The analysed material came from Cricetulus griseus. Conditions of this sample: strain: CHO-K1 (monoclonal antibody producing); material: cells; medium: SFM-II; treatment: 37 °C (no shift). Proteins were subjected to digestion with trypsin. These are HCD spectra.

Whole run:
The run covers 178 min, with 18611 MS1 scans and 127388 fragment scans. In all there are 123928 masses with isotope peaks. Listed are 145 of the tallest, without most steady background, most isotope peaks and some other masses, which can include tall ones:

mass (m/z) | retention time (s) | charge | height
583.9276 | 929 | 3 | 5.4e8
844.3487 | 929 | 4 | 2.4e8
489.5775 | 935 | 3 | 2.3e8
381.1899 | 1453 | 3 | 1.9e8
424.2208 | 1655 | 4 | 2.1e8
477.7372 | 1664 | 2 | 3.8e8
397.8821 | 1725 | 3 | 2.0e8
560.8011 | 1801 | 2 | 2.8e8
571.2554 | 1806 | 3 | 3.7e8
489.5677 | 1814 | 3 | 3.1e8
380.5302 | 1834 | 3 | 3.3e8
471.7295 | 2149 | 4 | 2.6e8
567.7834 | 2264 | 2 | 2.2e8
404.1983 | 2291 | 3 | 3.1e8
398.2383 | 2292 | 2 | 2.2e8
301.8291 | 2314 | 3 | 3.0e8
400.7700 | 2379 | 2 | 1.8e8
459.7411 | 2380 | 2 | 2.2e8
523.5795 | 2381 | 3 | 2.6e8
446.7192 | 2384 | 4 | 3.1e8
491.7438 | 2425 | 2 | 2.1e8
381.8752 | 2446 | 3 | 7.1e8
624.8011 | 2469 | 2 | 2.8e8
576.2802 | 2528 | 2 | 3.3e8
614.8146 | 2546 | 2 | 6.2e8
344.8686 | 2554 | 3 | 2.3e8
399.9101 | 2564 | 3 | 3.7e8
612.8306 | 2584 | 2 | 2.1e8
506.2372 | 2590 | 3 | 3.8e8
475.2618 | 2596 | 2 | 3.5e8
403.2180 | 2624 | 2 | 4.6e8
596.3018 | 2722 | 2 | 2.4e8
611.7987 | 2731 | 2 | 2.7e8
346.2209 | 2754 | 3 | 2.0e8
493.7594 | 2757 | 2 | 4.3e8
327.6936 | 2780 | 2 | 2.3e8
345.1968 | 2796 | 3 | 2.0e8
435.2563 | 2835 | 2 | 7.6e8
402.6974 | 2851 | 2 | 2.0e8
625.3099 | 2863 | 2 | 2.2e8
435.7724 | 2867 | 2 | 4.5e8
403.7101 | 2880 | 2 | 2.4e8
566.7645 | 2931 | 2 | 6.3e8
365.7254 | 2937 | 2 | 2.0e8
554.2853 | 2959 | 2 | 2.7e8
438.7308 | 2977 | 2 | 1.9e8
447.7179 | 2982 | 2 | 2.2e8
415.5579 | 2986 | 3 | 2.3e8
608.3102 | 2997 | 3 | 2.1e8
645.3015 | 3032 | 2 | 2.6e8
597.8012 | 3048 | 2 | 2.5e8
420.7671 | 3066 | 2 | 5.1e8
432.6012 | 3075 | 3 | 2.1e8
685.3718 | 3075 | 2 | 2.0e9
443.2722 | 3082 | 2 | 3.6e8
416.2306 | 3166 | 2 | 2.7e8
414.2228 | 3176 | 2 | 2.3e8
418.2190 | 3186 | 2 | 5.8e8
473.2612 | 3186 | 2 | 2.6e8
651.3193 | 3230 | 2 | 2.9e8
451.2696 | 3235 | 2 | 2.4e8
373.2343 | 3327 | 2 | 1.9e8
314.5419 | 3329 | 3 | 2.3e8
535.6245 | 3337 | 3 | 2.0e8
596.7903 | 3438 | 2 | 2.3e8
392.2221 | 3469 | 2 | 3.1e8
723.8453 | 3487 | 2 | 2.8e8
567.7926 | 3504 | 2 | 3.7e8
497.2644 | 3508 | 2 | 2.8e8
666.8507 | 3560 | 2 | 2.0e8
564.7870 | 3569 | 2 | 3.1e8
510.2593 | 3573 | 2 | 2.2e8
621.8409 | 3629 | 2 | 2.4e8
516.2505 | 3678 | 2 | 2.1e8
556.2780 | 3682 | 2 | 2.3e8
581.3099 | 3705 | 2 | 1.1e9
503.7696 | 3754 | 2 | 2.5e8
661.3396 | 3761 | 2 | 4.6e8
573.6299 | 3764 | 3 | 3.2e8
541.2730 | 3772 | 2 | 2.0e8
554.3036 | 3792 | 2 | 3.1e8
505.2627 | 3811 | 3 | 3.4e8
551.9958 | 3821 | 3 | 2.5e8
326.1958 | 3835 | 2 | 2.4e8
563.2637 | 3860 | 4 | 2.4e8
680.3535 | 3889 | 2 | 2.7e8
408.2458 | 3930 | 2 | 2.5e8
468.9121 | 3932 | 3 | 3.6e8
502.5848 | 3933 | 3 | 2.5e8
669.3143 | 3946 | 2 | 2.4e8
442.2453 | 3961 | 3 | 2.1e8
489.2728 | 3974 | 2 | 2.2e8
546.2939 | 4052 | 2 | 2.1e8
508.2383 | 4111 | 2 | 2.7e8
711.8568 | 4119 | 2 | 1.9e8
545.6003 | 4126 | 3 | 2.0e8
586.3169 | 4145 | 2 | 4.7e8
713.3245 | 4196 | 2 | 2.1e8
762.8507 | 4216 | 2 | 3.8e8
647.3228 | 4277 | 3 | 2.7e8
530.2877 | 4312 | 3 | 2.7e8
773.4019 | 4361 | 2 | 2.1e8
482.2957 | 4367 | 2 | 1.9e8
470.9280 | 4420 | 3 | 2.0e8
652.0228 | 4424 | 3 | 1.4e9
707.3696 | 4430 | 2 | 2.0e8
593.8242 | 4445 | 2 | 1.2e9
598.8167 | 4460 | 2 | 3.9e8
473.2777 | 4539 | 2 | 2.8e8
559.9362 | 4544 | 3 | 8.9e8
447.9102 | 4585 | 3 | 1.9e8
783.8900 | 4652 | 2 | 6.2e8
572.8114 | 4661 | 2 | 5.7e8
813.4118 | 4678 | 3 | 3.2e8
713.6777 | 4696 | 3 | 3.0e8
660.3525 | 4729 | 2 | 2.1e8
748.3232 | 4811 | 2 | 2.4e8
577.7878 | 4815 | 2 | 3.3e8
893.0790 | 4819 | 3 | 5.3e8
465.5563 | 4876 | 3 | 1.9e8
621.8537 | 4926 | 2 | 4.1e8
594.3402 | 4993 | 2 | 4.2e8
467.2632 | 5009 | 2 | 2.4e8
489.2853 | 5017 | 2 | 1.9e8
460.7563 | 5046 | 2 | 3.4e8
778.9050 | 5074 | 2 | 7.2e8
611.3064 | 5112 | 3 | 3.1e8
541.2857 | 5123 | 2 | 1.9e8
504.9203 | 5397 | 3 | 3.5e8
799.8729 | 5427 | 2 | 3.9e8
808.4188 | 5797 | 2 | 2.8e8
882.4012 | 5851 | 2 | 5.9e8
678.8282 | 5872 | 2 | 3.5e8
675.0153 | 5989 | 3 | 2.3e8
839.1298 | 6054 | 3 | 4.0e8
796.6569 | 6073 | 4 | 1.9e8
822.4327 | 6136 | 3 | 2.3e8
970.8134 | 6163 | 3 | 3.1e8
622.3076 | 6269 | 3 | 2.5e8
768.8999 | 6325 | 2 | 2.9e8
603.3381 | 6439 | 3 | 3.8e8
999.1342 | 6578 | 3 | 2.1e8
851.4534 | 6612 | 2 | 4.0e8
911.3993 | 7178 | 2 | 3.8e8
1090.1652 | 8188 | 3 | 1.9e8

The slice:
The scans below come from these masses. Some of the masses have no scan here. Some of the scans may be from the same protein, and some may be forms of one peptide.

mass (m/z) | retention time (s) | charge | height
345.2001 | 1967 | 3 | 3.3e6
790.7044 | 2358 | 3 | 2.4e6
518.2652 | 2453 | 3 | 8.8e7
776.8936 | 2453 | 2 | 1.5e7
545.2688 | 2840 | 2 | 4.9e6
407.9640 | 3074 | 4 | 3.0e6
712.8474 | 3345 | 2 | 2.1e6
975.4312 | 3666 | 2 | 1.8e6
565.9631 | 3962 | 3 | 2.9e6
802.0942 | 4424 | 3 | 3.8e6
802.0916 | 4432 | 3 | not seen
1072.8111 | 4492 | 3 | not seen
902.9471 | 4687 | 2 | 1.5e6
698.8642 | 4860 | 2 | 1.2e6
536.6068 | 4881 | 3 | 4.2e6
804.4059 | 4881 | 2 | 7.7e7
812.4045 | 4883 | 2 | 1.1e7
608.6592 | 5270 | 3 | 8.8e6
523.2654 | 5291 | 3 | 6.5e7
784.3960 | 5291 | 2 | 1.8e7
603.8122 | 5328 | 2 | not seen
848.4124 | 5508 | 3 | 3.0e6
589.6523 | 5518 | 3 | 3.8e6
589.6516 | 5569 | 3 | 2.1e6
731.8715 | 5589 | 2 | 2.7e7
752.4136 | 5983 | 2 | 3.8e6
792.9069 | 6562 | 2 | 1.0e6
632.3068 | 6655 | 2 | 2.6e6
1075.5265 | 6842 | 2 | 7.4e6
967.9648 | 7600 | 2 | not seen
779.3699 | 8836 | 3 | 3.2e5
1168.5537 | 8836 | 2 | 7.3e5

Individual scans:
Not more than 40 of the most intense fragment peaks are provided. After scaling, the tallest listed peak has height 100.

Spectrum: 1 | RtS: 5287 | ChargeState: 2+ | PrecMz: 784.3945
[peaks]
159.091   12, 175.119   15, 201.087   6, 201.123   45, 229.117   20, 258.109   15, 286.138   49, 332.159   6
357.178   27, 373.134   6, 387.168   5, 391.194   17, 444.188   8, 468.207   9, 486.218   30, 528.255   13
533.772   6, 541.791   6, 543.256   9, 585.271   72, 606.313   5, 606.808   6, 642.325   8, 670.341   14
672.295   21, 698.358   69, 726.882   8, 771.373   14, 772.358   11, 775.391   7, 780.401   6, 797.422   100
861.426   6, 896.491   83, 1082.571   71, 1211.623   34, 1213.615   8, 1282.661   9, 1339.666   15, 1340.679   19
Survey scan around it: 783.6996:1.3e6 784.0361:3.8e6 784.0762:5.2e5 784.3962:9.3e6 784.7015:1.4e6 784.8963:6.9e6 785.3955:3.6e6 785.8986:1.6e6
Leading candidate: DLGAEWVVLGHSER
Match confidence: high
Labelled peaks: 159.09 -> Imm-W, 175.12 -> y1, 201.09 -> internal AE, 201.12 -> a2, 229.12 -> b2, 258.11 -> internal GAE, 286.14 -> b3, 357.18 -> b4, 387.17 -> internal AEW, 391.19 -> y3, 444.19 -> internal GAEW, 468.21 -> b5-H2O, 486.22 -> b5, 528.26 -> y4, 541.79 -> y9²⁺, 585.27 -> y5, 606.31 -> y10²⁺, 670.34 -> y12²⁺, 672.30 -> b6, 698.36 -> y6, 726.88 -> y13²⁺, 771.37 -> b7, 775.39 -> p-H2O²⁺, 780.40 -> y7-NH3, 797.42 -> y7, 896.49 -> y8, 1082.57 -> y9, 1211.62 -> y10, 1282.66 -> y11, 1339.67 -> y12, 1340.68 -> y12 13C

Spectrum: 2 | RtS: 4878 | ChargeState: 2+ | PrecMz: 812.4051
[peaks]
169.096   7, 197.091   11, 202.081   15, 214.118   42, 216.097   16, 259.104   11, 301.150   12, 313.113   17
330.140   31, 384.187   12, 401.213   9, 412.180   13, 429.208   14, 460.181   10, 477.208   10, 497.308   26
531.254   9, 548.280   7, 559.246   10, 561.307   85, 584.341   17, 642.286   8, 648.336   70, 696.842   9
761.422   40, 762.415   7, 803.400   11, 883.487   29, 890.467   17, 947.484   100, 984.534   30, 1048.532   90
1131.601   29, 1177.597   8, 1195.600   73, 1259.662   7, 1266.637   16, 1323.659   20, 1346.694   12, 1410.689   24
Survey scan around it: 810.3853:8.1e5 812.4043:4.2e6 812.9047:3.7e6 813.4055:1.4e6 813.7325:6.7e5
Leading candidate: VNSGAFTGEISPGM[+15.9949]IK
Match confidence: high
Labelled peaks: 197.09 -> b2-NH3, 202.08 -> internal NS, 214.12 -> b2, 216.10 -> internal SGA, 259.10 -> internal NSG, 301.15 -> b3, 330.14 -> internal NSGA, 401.21 -> a5, 412.18 -> b5-NH3, 429.21 -> b5, 497.31 -> y5-CH4SO, 559.25 -> b6-NH3, 561.31 -> y5, 584.34 -> y6-CH4SO, 648.34 -> y6, 696.84 -> y14-H2O²⁺, 761.42 -> y7, 803.40 -> p-H2O²⁺, 883.49 -> y9-CH4SO, 890.47 -> y8, 947.48 -> y9, 984.53 -> y10-CH4SO, 1048.53 -> y10, 1131.60 -> y11-CH4SO, 1177.60 -> y11-H2O, 1195.60 -> y11, 1259.66 -> y13-CH4SO, 1266.64 -> y12, 1323.66 -> y13, 1346.69 -> y14-CH4SO, 1410.69 -> y14

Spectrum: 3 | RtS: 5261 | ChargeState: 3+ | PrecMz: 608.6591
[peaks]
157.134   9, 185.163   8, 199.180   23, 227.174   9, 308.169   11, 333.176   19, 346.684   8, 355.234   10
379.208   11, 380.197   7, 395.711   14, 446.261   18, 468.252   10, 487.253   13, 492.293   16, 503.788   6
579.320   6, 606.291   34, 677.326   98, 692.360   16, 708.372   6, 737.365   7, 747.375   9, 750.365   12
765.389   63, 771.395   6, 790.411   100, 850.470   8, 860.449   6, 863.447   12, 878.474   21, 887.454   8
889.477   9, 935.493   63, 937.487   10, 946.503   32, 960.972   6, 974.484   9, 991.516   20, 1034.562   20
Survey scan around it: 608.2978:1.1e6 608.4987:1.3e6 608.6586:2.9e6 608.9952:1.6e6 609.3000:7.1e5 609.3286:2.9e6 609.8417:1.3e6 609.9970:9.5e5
Leading candidate: VAHALSEGLGVIAC[+57.0215]IGEK
Match confidence: high
Labelled peaks: 308.17 -> b3, 333.18 -> y3, 379.21 -> b4, 395.71 -> y7²⁺, 446.26 -> y4, 468.25 -> b10²⁺, 492.29 -> b5, 579.32 -> b6, 606.29 -> y5, 677.33 -> y6, 708.37 -> b7, 747.38 -> b8-H2O, 765.39 -> b8, 790.41 -> y7, 878.47 -> b9, 889.48 -> y8, 935.49 -> b10, 946.50 -> y9, 1034.56 -> b11

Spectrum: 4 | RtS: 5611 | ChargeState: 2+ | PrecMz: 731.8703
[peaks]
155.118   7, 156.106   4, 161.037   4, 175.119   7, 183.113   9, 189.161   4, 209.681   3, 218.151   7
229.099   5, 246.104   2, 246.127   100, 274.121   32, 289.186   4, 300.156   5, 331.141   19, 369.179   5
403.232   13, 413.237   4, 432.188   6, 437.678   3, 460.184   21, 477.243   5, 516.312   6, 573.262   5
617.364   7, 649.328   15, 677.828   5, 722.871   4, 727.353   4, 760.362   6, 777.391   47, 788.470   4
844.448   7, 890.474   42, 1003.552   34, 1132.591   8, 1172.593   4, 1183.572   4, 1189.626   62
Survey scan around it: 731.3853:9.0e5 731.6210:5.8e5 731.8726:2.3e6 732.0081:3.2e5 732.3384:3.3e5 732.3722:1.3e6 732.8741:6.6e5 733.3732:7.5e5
Leading candidate: C[+57.0215]LGELIC[+57.0215]TLNAAK
Match confidence: high
Labelled peaks: 218.15 -> y2, 246.13 -> a2, 274.12 -> b2, 289.19 -> y3, 300.16 -> internal LGE, 331.14 -> b3, 403.23 -> y4, 413.24 -> internal LGEL, 432.19 -> a4, 460.18 -> b4, 516.31 -> y5, 573.26 -> b5, 617.36 -> y6, 722.87 -> p-H2O²⁺, 760.36 -> y7-NH3, 777.39 -> y7, 890.47 -> y8, 1003.55 -> y9, 1132.59 -> y10, 1172.59 -> y11-NH3, 1189.63 -> y11

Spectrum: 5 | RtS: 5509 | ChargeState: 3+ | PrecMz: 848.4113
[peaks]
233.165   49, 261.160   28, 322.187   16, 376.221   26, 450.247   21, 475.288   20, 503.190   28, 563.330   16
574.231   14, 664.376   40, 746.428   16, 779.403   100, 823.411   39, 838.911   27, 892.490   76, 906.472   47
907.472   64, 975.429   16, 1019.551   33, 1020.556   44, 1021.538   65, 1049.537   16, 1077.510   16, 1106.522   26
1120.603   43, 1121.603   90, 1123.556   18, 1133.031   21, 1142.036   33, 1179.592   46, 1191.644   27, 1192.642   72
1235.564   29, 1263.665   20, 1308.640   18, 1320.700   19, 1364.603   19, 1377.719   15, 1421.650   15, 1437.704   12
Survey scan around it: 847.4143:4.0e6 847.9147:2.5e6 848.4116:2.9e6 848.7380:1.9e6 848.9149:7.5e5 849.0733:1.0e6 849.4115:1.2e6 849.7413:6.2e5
Leading candidate: LFEYRNPGEEEGTEIDTLQFR
Match confidence: fairly high
Labelled peaks: 233.17 -> a2, 261.16 -> b2, 322.19 -> y2, 450.25 -> y3, 563.33 -> y4, 664.38 -> y5, 779.40 -> y6, 823.41 -> b6, 892.49 -> y7, 1021.54 -> y8, 1077.51 -> y18²⁺, 1106.52 -> b9, 1133.03 -> y19-H2O²⁺, 1142.04 -> y19²⁺, 1179.59 -> y10, 1235.56 -> b10, 1308.64 -> y11, 1364.60 -> b11, 1421.65 -> b12, 1437.70 -> y12

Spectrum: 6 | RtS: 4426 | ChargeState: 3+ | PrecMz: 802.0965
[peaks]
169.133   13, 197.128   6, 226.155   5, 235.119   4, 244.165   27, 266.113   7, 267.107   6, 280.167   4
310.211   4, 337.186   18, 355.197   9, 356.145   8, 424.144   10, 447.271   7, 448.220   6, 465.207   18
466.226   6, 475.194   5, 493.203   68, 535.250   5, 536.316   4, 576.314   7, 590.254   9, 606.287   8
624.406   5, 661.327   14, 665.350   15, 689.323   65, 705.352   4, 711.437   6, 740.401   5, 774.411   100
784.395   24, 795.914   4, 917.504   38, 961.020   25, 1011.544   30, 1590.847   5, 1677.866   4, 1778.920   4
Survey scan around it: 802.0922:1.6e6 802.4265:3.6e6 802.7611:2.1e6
Leading candidate: EGPVTSPPLRDSEQTVSPAVIPK
Match confidence: fairly high
Labelled peaks: 226.16 -> y2-H2O, 244.17 -> y2, 266.11 -> b3-H2O, 310.21 -> internal VIP, 355.20 -> internal GPVT, 447.27 -> y9-H2O²⁺, 466.23 -> b5-H2O, 576.31 -> y11-NH3²⁺, 624.41 -> y6, 711.44 -> y7, 917.50 -> y17²⁺, 961.02 -> y18²⁺, 1011.54 -> y19²⁺

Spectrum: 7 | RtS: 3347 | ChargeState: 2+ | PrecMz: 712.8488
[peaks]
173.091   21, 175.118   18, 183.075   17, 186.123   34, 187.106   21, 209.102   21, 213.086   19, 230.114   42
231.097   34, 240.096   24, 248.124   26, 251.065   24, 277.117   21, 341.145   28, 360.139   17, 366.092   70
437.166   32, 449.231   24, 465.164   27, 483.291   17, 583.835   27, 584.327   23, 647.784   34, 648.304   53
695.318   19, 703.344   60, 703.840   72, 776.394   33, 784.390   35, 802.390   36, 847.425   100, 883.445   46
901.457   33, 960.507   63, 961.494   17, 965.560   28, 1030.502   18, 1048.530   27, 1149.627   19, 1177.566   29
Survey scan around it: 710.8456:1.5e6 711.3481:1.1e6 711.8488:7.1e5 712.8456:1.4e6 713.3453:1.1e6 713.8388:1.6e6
Leading candidate: EAGTTDKVVFEQT
Match confidence: fairly high
Labelled peaks: 173.09 -> a2, 183.08 -> b2-H2O, 230.11 -> a3, 231.10 -> y2-NH3, 240.10 -> b3-H2O, 248.12 -> y2, 341.15 -> b4-H2O, 360.14 -> y3-NH3, 703.84 -> p-H2O²⁺, 784.39 -> b8-H2O, 802.39 -> b8, 883.45 -> b9-H2O, 901.46 -> b9, 1030.50 -> b10-H2O, 1048.53 -> b10, 1177.57 -> b11

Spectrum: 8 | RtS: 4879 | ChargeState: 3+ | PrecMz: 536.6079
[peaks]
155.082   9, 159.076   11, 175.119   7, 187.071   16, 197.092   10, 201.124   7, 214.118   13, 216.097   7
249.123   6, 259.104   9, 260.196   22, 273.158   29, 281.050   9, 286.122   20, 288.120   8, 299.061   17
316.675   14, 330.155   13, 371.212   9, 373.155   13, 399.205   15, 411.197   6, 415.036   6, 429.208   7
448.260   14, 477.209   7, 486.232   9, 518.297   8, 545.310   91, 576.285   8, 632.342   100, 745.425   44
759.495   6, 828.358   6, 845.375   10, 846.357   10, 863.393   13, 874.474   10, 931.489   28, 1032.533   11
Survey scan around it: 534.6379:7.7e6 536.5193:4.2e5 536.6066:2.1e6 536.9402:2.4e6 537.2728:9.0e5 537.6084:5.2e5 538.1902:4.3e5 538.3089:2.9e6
Compared with scan 2, the neutral mass is about 15.99 Da lighter. Shared peaks include that scan's b2 and b5. Moved by the same mass: scan 2's y5 to 545.31, y6 to 632.34, y7 to 745.43, y8 to 874.47, y9 to 931.49.
Leading candidate: VNSGAFTGEISPGMIK
Match confidence: high
Labelled peaks: 155.08 -> internal PG, 159.08 -> internal TG, 187.07 -> internal GE, 197.09 -> b2-NH3, 201.12 -> internal IS, 214.12 -> b2, 216.10 -> internal SGA, 249.12 -> internal FT, 259.10 -> internal NSG, 260.20 -> y2, 273.16 -> y5²⁺, 286.12 -> internal PGM, 288.12 -> internal TGE, 316.68 -> y6²⁺, 373.16 -> internal SPGM, 399.21 -> internal PGMI, 411.20 -> b5-H2O, 429.21 -> b5, 448.26 -> y4, 545.31 -> y5, 632.34 -> y6, 745.43 -> y7, 845.38 -> b9-H2O, 846.36 -> b9-NH3, 863.39 -> b9, 874.47 -> y8, 931.49 -> y9, 1032.53 -> y10

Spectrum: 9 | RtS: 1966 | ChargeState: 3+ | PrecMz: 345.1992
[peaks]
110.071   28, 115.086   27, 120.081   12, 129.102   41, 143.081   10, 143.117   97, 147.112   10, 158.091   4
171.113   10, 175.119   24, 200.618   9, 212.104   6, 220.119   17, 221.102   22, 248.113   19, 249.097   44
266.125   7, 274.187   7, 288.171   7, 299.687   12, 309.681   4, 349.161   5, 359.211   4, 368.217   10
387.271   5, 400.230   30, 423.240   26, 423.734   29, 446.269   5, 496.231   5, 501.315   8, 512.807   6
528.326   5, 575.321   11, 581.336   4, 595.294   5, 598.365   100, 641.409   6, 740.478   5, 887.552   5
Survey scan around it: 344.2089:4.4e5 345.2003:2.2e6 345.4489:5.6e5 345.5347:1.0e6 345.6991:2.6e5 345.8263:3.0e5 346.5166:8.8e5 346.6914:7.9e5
Leading candidate: GLQHPNIVR
Match confidence: high
Labelled peaks: 110.07 -> Imm-H, 143.12 -> a2, 158.09 -> y1-NH3, 171.11 -> b2, 175.12 -> y1, 212.10 -> internal PN, 266.13 -> internal QH, 274.19 -> y2, 299.69 -> y5²⁺, 349.16 -> internal HPN, 368.22 -> y6²⁺, 387.27 -> y3, 423.73 -> y7-NH3²⁺, 501.32 -> y4, 581.34 -> y5-NH3, 598.37 -> y5

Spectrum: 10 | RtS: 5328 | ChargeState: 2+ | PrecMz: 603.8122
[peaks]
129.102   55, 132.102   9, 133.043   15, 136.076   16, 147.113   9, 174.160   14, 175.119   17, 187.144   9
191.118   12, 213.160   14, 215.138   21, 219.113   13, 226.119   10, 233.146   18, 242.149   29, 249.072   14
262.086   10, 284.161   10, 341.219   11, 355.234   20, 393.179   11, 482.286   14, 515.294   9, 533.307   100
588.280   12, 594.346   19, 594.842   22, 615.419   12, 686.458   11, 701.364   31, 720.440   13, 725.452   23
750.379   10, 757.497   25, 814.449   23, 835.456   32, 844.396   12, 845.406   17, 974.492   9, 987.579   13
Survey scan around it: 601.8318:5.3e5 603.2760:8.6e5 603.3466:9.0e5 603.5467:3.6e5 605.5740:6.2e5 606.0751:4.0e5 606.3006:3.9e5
Leading candidate: KC[+57.0215]LGELIC[+57.0215]TL
Match confidence: high
Labelled peaks: 132.10 -> y1, 133.04 -> Imm-C(cam), 215.14 -> y2-H2O, 393.18 -> y3, 588.28 -> b5, 701.36 -> b6, 814.45 -> b7

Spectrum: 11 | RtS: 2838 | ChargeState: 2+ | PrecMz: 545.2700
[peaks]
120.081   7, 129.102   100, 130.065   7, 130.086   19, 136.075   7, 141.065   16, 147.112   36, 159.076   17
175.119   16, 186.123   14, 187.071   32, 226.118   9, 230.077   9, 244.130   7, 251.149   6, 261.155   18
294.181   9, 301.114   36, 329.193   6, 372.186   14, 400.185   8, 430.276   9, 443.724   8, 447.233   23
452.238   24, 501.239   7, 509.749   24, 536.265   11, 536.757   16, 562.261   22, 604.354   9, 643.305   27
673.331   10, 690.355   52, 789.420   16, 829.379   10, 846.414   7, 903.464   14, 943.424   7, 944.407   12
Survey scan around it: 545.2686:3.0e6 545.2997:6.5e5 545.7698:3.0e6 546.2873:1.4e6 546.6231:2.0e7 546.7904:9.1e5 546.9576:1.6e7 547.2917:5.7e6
Leading candidate: ADNVKDWNK
Match confidence: high
Labelled peaks: 129.10 -> y1-H2O, 130.09 -> y1-NH3, 147.11 -> y1, 159.08 -> a2, 187.07 -> b2, 230.08 -> internal DN, 244.13 -> y2-NH3, 261.16 -> y2, 301.11 -> b3, 372.19 -> a4, 400.19 -> b4, 443.72 -> y7-NH3²⁺, 447.23 -> y3, 452.24 -> y7²⁺, 501.24 -> y8-NH3²⁺, 509.75 -> y8²⁺, 536.27 -> p-H2O²⁺, 536.76 -> p-NH3²⁺, 562.26 -> y4, 643.31 -> b6, 673.33 -> y5-NH3, 690.36 -> y5, 789.42 -> y6, 829.38 -> b7, 903.46 -> y7, 943.42 -> b8

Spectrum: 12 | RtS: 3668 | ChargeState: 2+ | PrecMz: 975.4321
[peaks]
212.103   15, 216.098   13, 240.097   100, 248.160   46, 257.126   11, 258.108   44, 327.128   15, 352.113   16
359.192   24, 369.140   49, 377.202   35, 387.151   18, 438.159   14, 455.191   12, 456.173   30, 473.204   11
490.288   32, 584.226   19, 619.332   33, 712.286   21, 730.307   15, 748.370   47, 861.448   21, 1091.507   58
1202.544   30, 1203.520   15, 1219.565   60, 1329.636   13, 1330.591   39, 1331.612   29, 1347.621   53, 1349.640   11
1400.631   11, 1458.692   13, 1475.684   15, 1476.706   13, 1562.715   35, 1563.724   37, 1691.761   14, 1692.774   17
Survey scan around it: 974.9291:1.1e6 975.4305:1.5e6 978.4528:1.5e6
Leading candidate: EQESQQQDDIEELETK isolated at M+1
Match confidence: high
Labelled peaks: 216.10 -> internal SQ, 240.10 -> b2-H2O, 248.16 -> y2, 257.13 -> internal QQ, 258.11 -> b2, 359.19 -> y3-H2O, 369.14 -> b3-H2O, 377.20 -> y3, 387.15 -> b3, 456.17 -> b4-H2O, 490.29 -> y4, 584.23 -> b5-H2O, 619.33 -> y5, 712.29 -> b6-H2O, 748.37 -> y6, 861.45 -> y7, 1091.51 -> y9, 1202.54 -> y10-NH3, 1219.57 -> y10, 1330.59 -> y11-NH3, 1347.62 -> y11, 1475.68 -> y12, 1562.72 -> y13, 1563.72 -> y13 13C, 1691.76 -> y14, 1692.77 -> y14 13C

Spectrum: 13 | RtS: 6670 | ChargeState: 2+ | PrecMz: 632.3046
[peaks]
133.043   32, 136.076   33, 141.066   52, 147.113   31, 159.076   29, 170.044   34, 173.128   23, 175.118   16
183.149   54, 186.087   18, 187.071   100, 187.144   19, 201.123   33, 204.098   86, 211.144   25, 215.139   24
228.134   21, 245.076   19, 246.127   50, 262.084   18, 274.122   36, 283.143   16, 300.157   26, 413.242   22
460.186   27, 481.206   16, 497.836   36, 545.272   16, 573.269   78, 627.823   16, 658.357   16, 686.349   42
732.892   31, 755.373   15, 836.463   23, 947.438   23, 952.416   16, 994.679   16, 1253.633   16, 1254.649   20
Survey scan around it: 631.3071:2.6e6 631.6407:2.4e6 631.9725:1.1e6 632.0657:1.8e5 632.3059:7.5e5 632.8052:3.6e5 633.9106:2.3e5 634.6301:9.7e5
Relative to scan 4, the neutral mass is about 199.13 Da lighter. Recurring here: that scan's b2, b4 and b5. Shifted by that mass: scan 4's y4 to 204.10 (y2 here).
Leading candidate: C[+57.0215]LGELIC[+57.0215]TLNA
Match confidence: high
Labelled peaks: 133.04 -> a1, 186.09 -> y2-H2O, 187.07 -> y2-NH3, 187.14 -> internal TL-CO, 204.10 -> y2, 215.14 -> internal TL, 228.13 -> internal LN, 246.13 -> a2, 262.08 -> internal C[+57.0215]T, 274.12 -> b2, 300.16 -> y3-NH3, 413.24 -> internal LGEL, 460.19 -> b4, 545.27 -> a5, 573.27 -> b5, 658.36 -> a6, 686.35 -> b6, 947.44 -> b8

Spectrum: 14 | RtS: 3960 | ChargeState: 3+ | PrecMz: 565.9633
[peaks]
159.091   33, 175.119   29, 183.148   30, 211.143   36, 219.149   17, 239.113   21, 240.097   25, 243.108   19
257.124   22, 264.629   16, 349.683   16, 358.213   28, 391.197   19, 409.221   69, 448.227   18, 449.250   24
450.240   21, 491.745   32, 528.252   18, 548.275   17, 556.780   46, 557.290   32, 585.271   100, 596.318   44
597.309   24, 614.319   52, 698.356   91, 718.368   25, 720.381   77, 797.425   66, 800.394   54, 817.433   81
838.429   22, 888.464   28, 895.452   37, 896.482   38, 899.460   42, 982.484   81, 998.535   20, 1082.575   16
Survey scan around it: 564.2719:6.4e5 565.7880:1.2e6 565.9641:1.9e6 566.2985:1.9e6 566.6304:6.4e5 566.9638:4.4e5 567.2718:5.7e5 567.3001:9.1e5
Compared with scan 1, the neutral mass is about 128.09 Da heavier. Recurring here: scan 1's y1, y3, y4, y5, y6, y7 and y9. Moved by the same mass: scan 1's b5 to 614.32 (b6 here), b6 to 800.39 (b7 here), b7 to 899.46 (b8 here).
Leading candidate: KDLGAEWVVLGHSER
Match confidence: high
Labelled peaks: 159.09 -> Imm-W, 175.12 -> y1, 264.63 -> y4²⁺, 349.68 -> y6²⁺, 391.20 -> y3, 450.24 -> b8²⁺, 528.25 -> y4, 585.27 -> y5, 597.31 -> y10-H2O²⁺, 614.32 -> b6, 698.36 -> y6, 718.37 -> y13-NH3²⁺, 797.43 -> y7, 800.39 -> b7, 899.46 -> b8, 998.54 -> b9, 1082.58 -> y9

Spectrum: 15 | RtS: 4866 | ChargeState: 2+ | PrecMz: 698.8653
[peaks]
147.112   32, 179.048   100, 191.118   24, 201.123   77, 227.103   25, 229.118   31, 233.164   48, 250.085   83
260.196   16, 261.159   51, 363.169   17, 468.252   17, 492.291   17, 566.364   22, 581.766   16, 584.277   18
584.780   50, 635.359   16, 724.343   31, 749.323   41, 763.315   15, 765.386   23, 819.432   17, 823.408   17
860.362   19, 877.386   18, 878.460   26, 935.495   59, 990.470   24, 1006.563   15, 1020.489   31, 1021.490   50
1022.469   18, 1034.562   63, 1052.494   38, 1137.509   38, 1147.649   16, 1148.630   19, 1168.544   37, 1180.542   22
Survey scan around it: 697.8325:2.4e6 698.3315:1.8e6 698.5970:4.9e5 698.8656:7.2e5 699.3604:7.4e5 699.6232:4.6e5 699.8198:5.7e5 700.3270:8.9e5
Compared with scan 3, the neutral mass is about 427.24 Da lighter. Shared peaks include scan 3's b5, b8, b10, b10²⁺ and b11. Moved by the same mass: that scan's y5 to 179.05 (y1 here), y6 to 250.09 (y2 here), y7 to 363.17 (y3 here).
Leading candidate: VAHALSEGLGVIAC[+57.0215]
Match confidence: high
Labelled peaks: 179.05 -> y1, 250.09 -> y2, 363.17 -> y3, 468.25 -> b10²⁺, 492.29 -> b5, 765.39 -> b8, 935.50 -> b10, 1006.56 -> a11, 1034.56 -> b11, 1147.65 -> b12

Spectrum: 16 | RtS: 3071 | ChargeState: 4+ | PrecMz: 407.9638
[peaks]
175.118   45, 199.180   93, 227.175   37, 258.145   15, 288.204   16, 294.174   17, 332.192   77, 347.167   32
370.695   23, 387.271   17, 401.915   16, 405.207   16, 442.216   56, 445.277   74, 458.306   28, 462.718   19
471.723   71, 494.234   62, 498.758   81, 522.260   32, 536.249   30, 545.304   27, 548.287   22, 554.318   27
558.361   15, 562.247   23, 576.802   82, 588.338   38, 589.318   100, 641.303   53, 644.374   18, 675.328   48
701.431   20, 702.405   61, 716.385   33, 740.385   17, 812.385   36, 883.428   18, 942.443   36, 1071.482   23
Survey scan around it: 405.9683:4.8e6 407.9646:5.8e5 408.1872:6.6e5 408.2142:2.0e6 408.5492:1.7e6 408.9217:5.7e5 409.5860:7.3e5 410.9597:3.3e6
Leading candidate: RHIFGESDELIGQK
Match confidence: fairly high
Labelled peaks: 258.15 -> y2-NH3, 332.19 -> y3, 370.70 -> b6²⁺, 405.21 -> b7-H2O²⁺, 445.28 -> y4, 462.72 -> b8-H2O²⁺, 471.72 -> b8²⁺, 536.25 -> b9²⁺, 554.32 -> b4, 558.36 -> y5, 740.39 -> b6, 942.44 -> b8, 1071.48 -> b9
Further peaks fit a co-eluting peptide: AGVLAHLEEER (3+, m/z 408.55): 175.12 -> y1, 562.25 -> y4, 675.33 -> y5, 812.39 -> y6, 883.43 -> y7

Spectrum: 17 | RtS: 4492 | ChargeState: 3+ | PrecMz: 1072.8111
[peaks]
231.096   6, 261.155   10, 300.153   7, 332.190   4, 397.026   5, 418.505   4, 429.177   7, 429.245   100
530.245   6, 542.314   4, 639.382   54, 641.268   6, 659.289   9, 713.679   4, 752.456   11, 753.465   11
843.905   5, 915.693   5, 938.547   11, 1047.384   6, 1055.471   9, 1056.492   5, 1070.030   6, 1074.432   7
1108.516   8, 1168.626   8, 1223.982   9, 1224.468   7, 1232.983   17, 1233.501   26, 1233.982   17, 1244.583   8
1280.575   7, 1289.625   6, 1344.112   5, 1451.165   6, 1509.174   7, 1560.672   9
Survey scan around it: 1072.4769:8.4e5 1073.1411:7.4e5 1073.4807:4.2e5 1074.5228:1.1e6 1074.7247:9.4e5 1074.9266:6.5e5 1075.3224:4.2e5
Leading candidate: AEVTEEVEDGKEEDDDEETENALPIPANK isolated at M+1
Match confidence: low
Close rivals: AEVTEEVEDGKEEDDDEETEN[+0.9840]ALPIPANK [very low]
The 1 Da shift has two readings: isotope or deamidation.
Labelled peaks, assuming the first: 231.10 -> internal TE, 261.16 -> y2, 300.15 -> b3, 332.19 -> y3, 429.25 -> y4, 530.25 -> b5, 639.38 -> y6, 641.27 -> b6-H2O, 659.29 -> b6, 752.46 -> y7, 753.47 -> y7 13C, 1223.98 -> b22-NH3²⁺, 1560.67 -> b14

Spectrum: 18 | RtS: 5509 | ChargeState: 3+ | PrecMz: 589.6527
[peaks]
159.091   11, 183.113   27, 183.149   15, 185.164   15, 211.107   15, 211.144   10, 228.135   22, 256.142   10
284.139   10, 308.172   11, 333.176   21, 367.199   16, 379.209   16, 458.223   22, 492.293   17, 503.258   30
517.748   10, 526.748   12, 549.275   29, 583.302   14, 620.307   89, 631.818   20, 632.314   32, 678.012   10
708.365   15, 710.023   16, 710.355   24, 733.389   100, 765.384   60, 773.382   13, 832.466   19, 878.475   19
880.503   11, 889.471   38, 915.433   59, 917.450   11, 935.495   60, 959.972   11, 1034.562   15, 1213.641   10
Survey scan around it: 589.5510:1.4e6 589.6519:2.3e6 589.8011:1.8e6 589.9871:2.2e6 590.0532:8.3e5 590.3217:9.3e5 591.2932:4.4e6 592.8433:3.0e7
Against scan 3, this peptide measures about 57.02 Da lighter. Shared peaks include that scan's b4, b5, b7, b8, b9, b10, b11 and y3. Moved by the same mass, divided by the ion's charge: that scan's y5 to 549.28, y6 to 620.31, y7 to 733.39, y7²⁺ to 367.20, y8 to 832.47.
Leading candidate: VAHALSEGLGVIACIGEK
Match confidence: high
Labelled peaks: 228.14 -> internal GLG, 308.17 -> b3, 333.18 -> y3, 367.20 -> y7²⁺, 379.21 -> b4, 492.29 -> b5, 549.28 -> y5, 620.31 -> y6, 708.37 -> b7, 733.39 -> y7, 765.38 -> b8, 832.47 -> y8, 878.48 -> b9, 889.47 -> y9, 935.50 -> b10, 1034.56 -> b11

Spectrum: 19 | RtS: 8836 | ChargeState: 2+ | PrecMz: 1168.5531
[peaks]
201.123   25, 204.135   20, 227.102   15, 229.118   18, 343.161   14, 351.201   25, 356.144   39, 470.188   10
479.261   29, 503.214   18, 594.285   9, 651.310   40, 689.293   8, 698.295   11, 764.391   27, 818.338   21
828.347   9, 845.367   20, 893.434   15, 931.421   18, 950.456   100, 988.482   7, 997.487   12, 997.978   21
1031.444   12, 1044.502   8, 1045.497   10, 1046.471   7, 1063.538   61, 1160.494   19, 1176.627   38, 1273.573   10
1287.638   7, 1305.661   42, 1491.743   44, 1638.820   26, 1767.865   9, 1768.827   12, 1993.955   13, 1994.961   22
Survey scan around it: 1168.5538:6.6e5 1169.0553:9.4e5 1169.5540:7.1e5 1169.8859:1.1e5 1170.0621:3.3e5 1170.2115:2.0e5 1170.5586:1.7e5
Leading candidate: DLNPEEFWEIIGELGDGAFGK
Match confidence: high
Labelled peaks: 201.12 -> a2, 204.14 -> y2, 227.10 -> internal PE, 229.12 -> b2, 343.16 -> b3, 351.20 -> y3, 356.14 -> internal PEE, 470.19 -> internal NPEE, 479.26 -> y5, 503.21 -> internal PEEF, 594.29 -> y6, 651.31 -> y7, 689.29 -> internal PEEFW, 698.30 -> b6, 764.39 -> y8, 818.34 -> internal PEEFWE, 828.35 -> b7-NH3, 845.37 -> b7, 893.43 -> y9, 950.46 -> y10, 988.48 -> y18-H2O²⁺, 997.49 -> y18²⁺, 1031.44 -> b8, 1045.50 -> y19-H2O²⁺, 1063.54 -> y11, 1160.49 -> b9, 1176.63 -> y12, 1273.57 -> b10, 1305.66 -> y13, 1491.74 -> y14, 1638.82 -> y15, 1767.87 -> y16, 1993.96 -> y18, 1994.96 -> y18 13C

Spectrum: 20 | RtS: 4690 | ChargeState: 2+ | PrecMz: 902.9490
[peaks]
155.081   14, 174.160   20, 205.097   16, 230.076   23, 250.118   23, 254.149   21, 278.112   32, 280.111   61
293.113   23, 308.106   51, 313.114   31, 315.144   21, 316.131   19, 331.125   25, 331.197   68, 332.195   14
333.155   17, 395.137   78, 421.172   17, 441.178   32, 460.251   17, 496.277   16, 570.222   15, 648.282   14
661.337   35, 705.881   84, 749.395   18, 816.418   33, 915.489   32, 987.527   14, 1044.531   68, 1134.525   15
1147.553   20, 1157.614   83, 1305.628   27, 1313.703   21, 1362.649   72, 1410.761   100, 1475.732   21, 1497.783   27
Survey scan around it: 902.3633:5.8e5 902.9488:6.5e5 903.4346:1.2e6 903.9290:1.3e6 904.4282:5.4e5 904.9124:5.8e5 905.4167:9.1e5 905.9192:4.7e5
Leading candidate: C[+57.0215]FSPGVIEVQEVQGQK
Match confidence: high
Labelled peaks: 155.08 -> internal PG, 254.15 -> internal PGV, 280.11 -> a2, 308.11 -> b2, 332.20 -> y3, 395.14 -> b3, 460.25 -> y4, 496.28 -> internal PGVIE, 648.28 -> b6, 705.88 -> y13²⁺, 749.40 -> y14²⁺, 816.42 -> y7, 915.49 -> y8, 1044.53 -> y9, 1157.61 -> y10, 1313.70 -> y12, 1410.76 -> y13, 1497.78 -> y14
Further peaks fit a co-eluting peptide: NDTLGGTC[+57.0215]LNVGC[+57.0215]IPSK (2+, m/z 903.43): 230.08 -> b2, 331.13 -> b3, 331.20 -> y3, 661.34 -> y6, 987.53 -> y9, 1147.55 -> y10, 1305.63 -> y12, 1362.65 -> y13, 1475.73 -> y14

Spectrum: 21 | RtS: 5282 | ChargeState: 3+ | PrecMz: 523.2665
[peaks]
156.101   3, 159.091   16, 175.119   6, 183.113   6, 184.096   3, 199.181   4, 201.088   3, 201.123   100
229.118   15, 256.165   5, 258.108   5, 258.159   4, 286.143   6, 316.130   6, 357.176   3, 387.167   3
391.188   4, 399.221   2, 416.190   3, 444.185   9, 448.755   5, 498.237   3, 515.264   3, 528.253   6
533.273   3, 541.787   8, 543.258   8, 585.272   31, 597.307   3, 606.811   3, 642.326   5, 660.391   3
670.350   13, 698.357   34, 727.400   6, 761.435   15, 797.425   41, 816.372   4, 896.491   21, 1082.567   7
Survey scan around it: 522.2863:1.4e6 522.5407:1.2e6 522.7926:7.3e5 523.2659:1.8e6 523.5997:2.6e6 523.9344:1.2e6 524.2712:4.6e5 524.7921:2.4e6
Same neutral mass as scan 1, at another charge and at about the same time. Recurring here: scan 1's y4, y5, y6, y7, y8, y9, y9²⁺ and y12²⁺.
Leading candidate: DLGAEWVVLGHSER
Match confidence: high
Labelled peaks: 159.09 -> Imm-W, 175.12 -> y1, 201.09 -> internal AE, 201.12 -> a2, 229.12 -> b2, 258.11 -> internal GAE, 286.14 -> b3, 316.13 -> internal EW, 357.18 -> b4, 387.17 -> internal AEW, 391.19 -> y3, 399.22 -> y7²⁺, 444.19 -> internal GAEW, 448.76 -> y8²⁺, 528.25 -> y4, 533.27 -> y9-NH3²⁺, 541.79 -> y9²⁺, 585.27 -> y5, 597.31 -> y10-H2O²⁺, 670.35 -> y12²⁺, 698.36 -> y6, 797.43 -> y7, 896.49 -> y8, 1082.57 -> y9

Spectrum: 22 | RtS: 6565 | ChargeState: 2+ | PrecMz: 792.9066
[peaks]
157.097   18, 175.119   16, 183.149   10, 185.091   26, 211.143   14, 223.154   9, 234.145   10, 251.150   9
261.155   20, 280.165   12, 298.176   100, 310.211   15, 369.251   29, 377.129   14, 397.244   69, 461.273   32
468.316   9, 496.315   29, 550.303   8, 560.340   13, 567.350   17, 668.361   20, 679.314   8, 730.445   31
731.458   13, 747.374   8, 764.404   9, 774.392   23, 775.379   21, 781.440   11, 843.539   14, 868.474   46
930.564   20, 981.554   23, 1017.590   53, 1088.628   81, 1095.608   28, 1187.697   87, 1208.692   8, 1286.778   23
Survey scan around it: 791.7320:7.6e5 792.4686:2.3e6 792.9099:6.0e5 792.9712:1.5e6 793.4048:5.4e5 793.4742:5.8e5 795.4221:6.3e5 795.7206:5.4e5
Leading candidate: SSSDLNLSISSFLSK
Match confidence: high
Labelled peaks: 234.15 -> y2, 377.13 -> b4, 668.36 -> y6, 764.40 -> y7-NH3, 781.44 -> y7, 868.47 -> y8, 981.55 -> y9, 1095.61 -> y10, 1208.69 -> y11

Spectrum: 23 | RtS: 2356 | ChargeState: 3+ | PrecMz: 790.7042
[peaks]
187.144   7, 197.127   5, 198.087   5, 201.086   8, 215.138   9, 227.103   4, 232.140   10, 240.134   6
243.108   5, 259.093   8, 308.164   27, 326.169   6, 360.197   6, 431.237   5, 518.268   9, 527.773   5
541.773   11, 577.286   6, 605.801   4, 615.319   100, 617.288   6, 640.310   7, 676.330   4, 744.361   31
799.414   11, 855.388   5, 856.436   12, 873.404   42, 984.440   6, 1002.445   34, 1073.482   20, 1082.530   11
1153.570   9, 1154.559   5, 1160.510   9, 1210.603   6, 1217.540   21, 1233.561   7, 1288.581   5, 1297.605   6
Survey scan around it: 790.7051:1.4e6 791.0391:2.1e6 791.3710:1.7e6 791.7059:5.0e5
Leading candidate: LTEKPTEGPEAGSAEEEPSAQGR
Match confidence: high
Labelled peaks: 187.14 -> a2, 197.13 -> b2-H2O, 201.09 -> internal EA, 215.14 -> b2, 227.10 -> internal PE, 232.14 -> y2, 259.09 -> internal EE, 308.16 -> y6²⁺, 326.17 -> b3-H2O, 360.20 -> y3, 431.24 -> y4, 518.27 -> y5, 541.77 -> b10²⁺, 577.29 -> b11²⁺, 605.80 -> b12²⁺, 615.32 -> y6, 640.31 -> b13-H2O²⁺, 676.33 -> b14-NH3²⁺, 744.36 -> y7, 799.41 -> b7, 855.39 -> y8-H2O, 856.44 -> b8, 873.40 -> y8, 984.44 -> y9-H2O, 1002.45 -> y9, 1073.48 -> y10, 1082.53 -> b10, 1153.57 -> b11, 1160.51 -> y11, 1210.60 -> b12, 1217.54 -> y12, 1288.58 -> y13, 1297.61 -> b13

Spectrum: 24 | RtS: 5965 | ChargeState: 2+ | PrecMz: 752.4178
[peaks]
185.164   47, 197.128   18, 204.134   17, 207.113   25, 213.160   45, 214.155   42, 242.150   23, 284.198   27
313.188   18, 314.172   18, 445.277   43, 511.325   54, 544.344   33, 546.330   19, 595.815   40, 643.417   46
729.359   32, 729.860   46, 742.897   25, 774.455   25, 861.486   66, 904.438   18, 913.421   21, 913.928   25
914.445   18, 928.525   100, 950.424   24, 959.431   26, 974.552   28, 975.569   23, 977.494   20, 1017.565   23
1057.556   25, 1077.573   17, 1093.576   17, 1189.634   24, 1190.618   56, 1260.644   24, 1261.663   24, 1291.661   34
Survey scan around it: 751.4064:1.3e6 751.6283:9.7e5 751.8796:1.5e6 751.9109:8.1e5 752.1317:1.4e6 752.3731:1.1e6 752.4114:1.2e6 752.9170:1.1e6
Leading candidate: VLAYEPVWAIGTGK
Match confidence: medium
Labelled peaks: 185.16 -> a2, 204.13 -> y2, 213.16 -> b2, 242.15 -> internal AIG, 284.20 -> b3, 546.33 -> y6, 928.53 -> y9, 1057.56 -> y10, 1291.66 -> y12

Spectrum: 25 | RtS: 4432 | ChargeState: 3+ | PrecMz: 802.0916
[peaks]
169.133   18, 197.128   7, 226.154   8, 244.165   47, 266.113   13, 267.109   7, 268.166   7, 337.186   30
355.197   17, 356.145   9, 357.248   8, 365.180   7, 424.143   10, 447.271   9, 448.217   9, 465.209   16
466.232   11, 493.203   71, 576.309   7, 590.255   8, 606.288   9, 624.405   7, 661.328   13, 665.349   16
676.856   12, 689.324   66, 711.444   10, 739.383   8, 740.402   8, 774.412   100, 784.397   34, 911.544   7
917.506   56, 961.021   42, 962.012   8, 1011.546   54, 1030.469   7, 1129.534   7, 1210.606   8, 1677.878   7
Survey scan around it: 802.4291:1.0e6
The same precursor as scan 6 and at about the same time. Shared peaks include scan 6's y2, y6, y7, y17²⁺, y18²⁺ and y19²⁺.
Leading candidate: EGPVTSPPLRDSEQTVSPAVIPK
Match confidence: fairly high
Labelled peaks: 226.15 -> y2-H2O, 244.17 -> y2, 266.11 -> b3-H2O, 268.17 -> internal PAV, 355.20 -> internal GPVT, 357.25 -> y3, 365.18 -> b4-H2O, 447.27 -> y9-H2O²⁺, 466.23 -> b5-H2O, 624.41 -> y6, 676.86 -> y13-H2O²⁺, 711.44 -> y7, 911.54 -> y9, 917.51 -> y17²⁺, 961.02 -> y18²⁺, 1011.55 -> y19²⁺

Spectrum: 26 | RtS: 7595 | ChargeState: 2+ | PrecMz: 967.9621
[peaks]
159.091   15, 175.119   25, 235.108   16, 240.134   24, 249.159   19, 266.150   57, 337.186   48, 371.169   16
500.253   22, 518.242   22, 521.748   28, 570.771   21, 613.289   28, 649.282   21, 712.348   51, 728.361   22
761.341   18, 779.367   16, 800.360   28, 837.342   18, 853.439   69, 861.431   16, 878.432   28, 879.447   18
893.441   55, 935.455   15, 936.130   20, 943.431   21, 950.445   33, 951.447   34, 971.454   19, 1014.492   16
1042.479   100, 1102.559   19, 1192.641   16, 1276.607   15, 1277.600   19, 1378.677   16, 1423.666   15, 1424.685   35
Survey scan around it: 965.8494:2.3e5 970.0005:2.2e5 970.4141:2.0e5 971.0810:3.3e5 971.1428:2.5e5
Leading candidate: VPADTEVVC[+57.0215]APPAAYIDF
Match confidence: fairly high
Labelled peaks: 240.13 -> internal PAA, 266.15 -> internal APP, 337.19 -> internal APPA, 500.25 -> internal PPAAY, 613.29 -> b6, 712.35 -> b7, 893.44 -> y8, 971.45 -> b9, 1014.49 -> a10, 1042.48 -> b10, 1378.68 -> b14

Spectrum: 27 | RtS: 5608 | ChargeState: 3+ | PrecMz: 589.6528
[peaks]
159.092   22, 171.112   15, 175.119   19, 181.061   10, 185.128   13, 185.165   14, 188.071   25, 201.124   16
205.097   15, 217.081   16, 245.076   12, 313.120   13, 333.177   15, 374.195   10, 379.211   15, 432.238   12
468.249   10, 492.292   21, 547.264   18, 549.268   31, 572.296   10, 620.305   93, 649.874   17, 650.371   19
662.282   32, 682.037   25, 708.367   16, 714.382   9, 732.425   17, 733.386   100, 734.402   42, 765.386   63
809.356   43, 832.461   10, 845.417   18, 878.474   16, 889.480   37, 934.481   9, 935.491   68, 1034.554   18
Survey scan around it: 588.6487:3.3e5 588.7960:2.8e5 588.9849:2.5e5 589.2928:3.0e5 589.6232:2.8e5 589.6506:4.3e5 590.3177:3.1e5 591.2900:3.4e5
The same precursor as scan 18, but 2 min later. Recurring here: that scan's b10, b11, y3, y5, y6, y7, y8 and y9.
Leading candidate: VAHALSEGLGVIACIGEK
Match confidence: high
Labelled peaks: 171.11 -> b2, 185.13 -> internal AL, 201.12 -> internal LS, 217.08 -> internal SE, 333.18 -> y3, 374.20 -> b8-H2O²⁺, 379.21 -> b4, 468.25 -> b10²⁺, 492.29 -> b5, 549.27 -> y5, 620.31 -> y6, 708.37 -> b7, 733.39 -> y7, 765.39 -> b8, 832.46 -> y8, 878.47 -> b9, 889.48 -> y9, 935.49 -> b10, 1034.55 -> b11

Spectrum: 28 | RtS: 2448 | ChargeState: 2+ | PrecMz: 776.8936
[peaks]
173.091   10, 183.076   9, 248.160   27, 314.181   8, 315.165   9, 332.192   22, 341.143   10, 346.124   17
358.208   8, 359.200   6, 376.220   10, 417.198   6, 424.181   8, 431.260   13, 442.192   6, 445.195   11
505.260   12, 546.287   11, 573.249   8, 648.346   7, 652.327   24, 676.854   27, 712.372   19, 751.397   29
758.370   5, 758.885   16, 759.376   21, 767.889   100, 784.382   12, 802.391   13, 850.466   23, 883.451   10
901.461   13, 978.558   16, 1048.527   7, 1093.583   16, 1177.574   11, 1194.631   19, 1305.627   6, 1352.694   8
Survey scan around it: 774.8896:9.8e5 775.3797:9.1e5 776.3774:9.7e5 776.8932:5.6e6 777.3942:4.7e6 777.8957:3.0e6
Compared with scan 7, the neutral mass is about 128.09 Da heavier. Shared peaks include scan 7's b8, b9, b10 and b11. Shifted by that mass: scan 7's y2 to 376.22 (y3 here).
Leading candidate: EAGTTDKVVFEQTK
Match confidence: high
Labelled peaks: 173.09 -> a2, 183.08 -> b2-H2O, 248.16 -> y2, 341.14 -> b4-H2O, 358.21 -> y3-H2O, 376.22 -> y3, 442.19 -> b5-H2O, 505.26 -> y4, 648.35 -> y11²⁺, 652.33 -> y5, 676.85 -> y12²⁺, 712.37 -> y13²⁺, 751.40 -> y6, 767.89 -> p-H2O²⁺, 784.38 -> b8-H2O, 802.39 -> b8, 850.47 -> y7, 883.45 -> b9-H2O, 901.46 -> b9, 978.56 -> y8, 1048.53 -> b10, 1093.58 -> y9, 1177.57 -> b11, 1194.63 -> y10, 1305.63 -> b12, 1352.69 -> y12

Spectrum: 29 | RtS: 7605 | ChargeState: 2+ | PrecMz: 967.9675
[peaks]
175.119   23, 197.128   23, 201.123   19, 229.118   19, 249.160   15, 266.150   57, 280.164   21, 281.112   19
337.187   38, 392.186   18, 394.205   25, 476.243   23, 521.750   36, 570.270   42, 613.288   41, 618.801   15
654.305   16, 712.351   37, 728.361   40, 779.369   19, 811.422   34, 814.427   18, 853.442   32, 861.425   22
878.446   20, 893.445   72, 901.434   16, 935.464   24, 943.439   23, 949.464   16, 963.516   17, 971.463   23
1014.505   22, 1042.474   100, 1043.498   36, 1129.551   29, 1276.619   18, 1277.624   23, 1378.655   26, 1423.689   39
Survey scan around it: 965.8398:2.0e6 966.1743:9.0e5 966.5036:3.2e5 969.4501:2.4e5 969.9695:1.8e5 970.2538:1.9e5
The same precursor as scan 26 and at about the same time. Recurring here: scan 26's b6, b7, b9, b10, b14 and y8.
Leading candidate: VPADTEVVC[+57.0215]APPAAYIDF
Match confidence: high
Labelled peaks: 197.13 -> b2, 266.15 -> internal APP, 281.11 -> y2, 337.19 -> internal APPA, 394.21 -> y3, 613.29 -> b6, 712.35 -> b7, 811.42 -> b8, 893.45 -> y8, 971.46 -> b9, 1042.47 -> b10, 1378.66 -> b14

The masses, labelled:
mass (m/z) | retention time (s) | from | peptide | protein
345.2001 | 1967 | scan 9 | GLQHPNIVR | Wnk1
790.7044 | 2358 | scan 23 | LTEKPTEGPEAGSAEEEPSAQGR | Slk
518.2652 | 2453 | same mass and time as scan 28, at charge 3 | EAGTTDKVVFEQTK | Triosephosphate isomerase (A0A8C2N272)
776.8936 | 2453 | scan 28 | EAGTTDKVVFEQTK | Triosephosphate isomerase (A0A8C2N272)
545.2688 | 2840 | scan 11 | ADNVKDWNK | Triosephosphate isomerase (A0A8C2N272)
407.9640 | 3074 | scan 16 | RHIFGESDELIGQK | Triosephosphate isomerase (A0A8C2N272)
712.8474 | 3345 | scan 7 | EAGTTDKVVFEQT | Triosephosphate isomerase (A0A8C2N272)
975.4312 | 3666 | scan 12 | EQESQQQDDIEELETK isolated at M+1 | Wnk1
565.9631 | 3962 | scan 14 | KDLGAEWVVLGHSER | Triosephosphate isomerase (A0A8C2N272)
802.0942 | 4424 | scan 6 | EGPVTSPPLRDSEQTVSPAVIPK | Wnk1
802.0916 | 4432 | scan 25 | EGPVTSPPLRDSEQTVSPAVIPK | Wnk1
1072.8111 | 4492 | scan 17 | AEVTEEVEDGKEEDDDEETENALPIPANK isolated at M+1 (uncertain) | Slk
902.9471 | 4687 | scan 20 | C[+57.0215]FSPGVIEVQEVQGQK | Polr1c
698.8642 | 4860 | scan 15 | VAHALSEGLGVIAC[+57.0215] | Triosephosphate isomerase (A0A8C2N272)
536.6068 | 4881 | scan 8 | VNSGAFTGEISPGMIK | Triosephosphate isomerase (A0A8C2N272)
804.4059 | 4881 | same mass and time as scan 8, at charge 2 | VNSGAFTGEISPGMIK | Triosephosphate isomerase (A0A8C2N272)
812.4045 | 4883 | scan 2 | VNSGAFTGEISPGM[+15.9949]IK | Triosephosphate isomerase (A0A8C2N272)
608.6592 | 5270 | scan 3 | VAHALSEGLGVIAC[+57.0215]IGEK | Triosephosphate isomerase (A0A8C2N272)
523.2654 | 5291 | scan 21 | DLGAEWVVLGHSER | Triosephosphate isomerase (A0A8C2N272)
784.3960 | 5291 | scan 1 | DLGAEWVVLGHSER | Triosephosphate isomerase (A0A8C2N272)
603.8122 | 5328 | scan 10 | KC[+57.0215]LGELIC[+57.0215]TL | Triosephosphate isomerase (A0A8C2N272)
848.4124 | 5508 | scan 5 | LFEYRNPGEEEGTEIDTLQFR | Polr1c
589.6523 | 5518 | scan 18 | VAHALSEGLGVIACIGEK | Triosephosphate isomerase (A0A8C2N272)
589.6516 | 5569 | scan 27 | VAHALSEGLGVIACIGEK | Triosephosphate isomerase (A0A8C2N272)
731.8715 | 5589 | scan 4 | C[+57.0215]LGELIC[+57.0215]TLNAAK | Triosephosphate isomerase (A0A8C2N272)
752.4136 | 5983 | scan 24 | VLAYEPVWAIGTGK (uncertain) | Triosephosphate isomerase (A0A8C2N272), if the peptide is right
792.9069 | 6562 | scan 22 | SSSDLNLSISSFLSK | Slk
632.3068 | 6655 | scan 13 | C[+57.0215]LGELIC[+57.0215]TLNA | Triosephosphate isomerase (A0A8C2N272)
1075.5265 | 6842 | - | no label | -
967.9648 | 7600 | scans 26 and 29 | VPADTEVVC[+57.0215]APPAAYIDF | Triosephosphate isomerase (A0A8C2N272)
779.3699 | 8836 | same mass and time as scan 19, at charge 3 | DLNPEEFWEIIGELGDGAFGK | Slk
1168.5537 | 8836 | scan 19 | DLNPEEFWEIIGELGDGAFGK | Slk

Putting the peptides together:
- Scans 1, 2, 3, 4, 7, 8, 10, 11, 13, 14, 15, 16, 18, 21, 26, 27, 28 and 29: 13 peptides of Triosephosphate isomerase (A0A8C2N272). These scans cover residues 57-88, 107-168, 173-186 and 189-197 of its 286 residues. Scan 24 may belong here too.
- Scans 5 and 20: 2 peptides of DNA-directed RNA polymerases I and III subunit RPAC1 (Polr1c, A0A061IQH8). These scans cover residues 121-141 and 256-271 of its 346 residues.
- Scans 6, 9, 12 and 25: 3 peptides of non-specific serine/threonine protein kinase (Wnk1, A0A9J7JQZ1). These scans cover residues 192-207, 271-279 and 2374-2396 of its 2784 residues.
- Scans 17, 19, 22 and 23: 4 peptides of non-specific serine/threonine protein kinase (Slk, A0A8C2M6Q7). These scans cover residues 27-47, 309-337, 583-605 and 762-776 of its 1238 residues.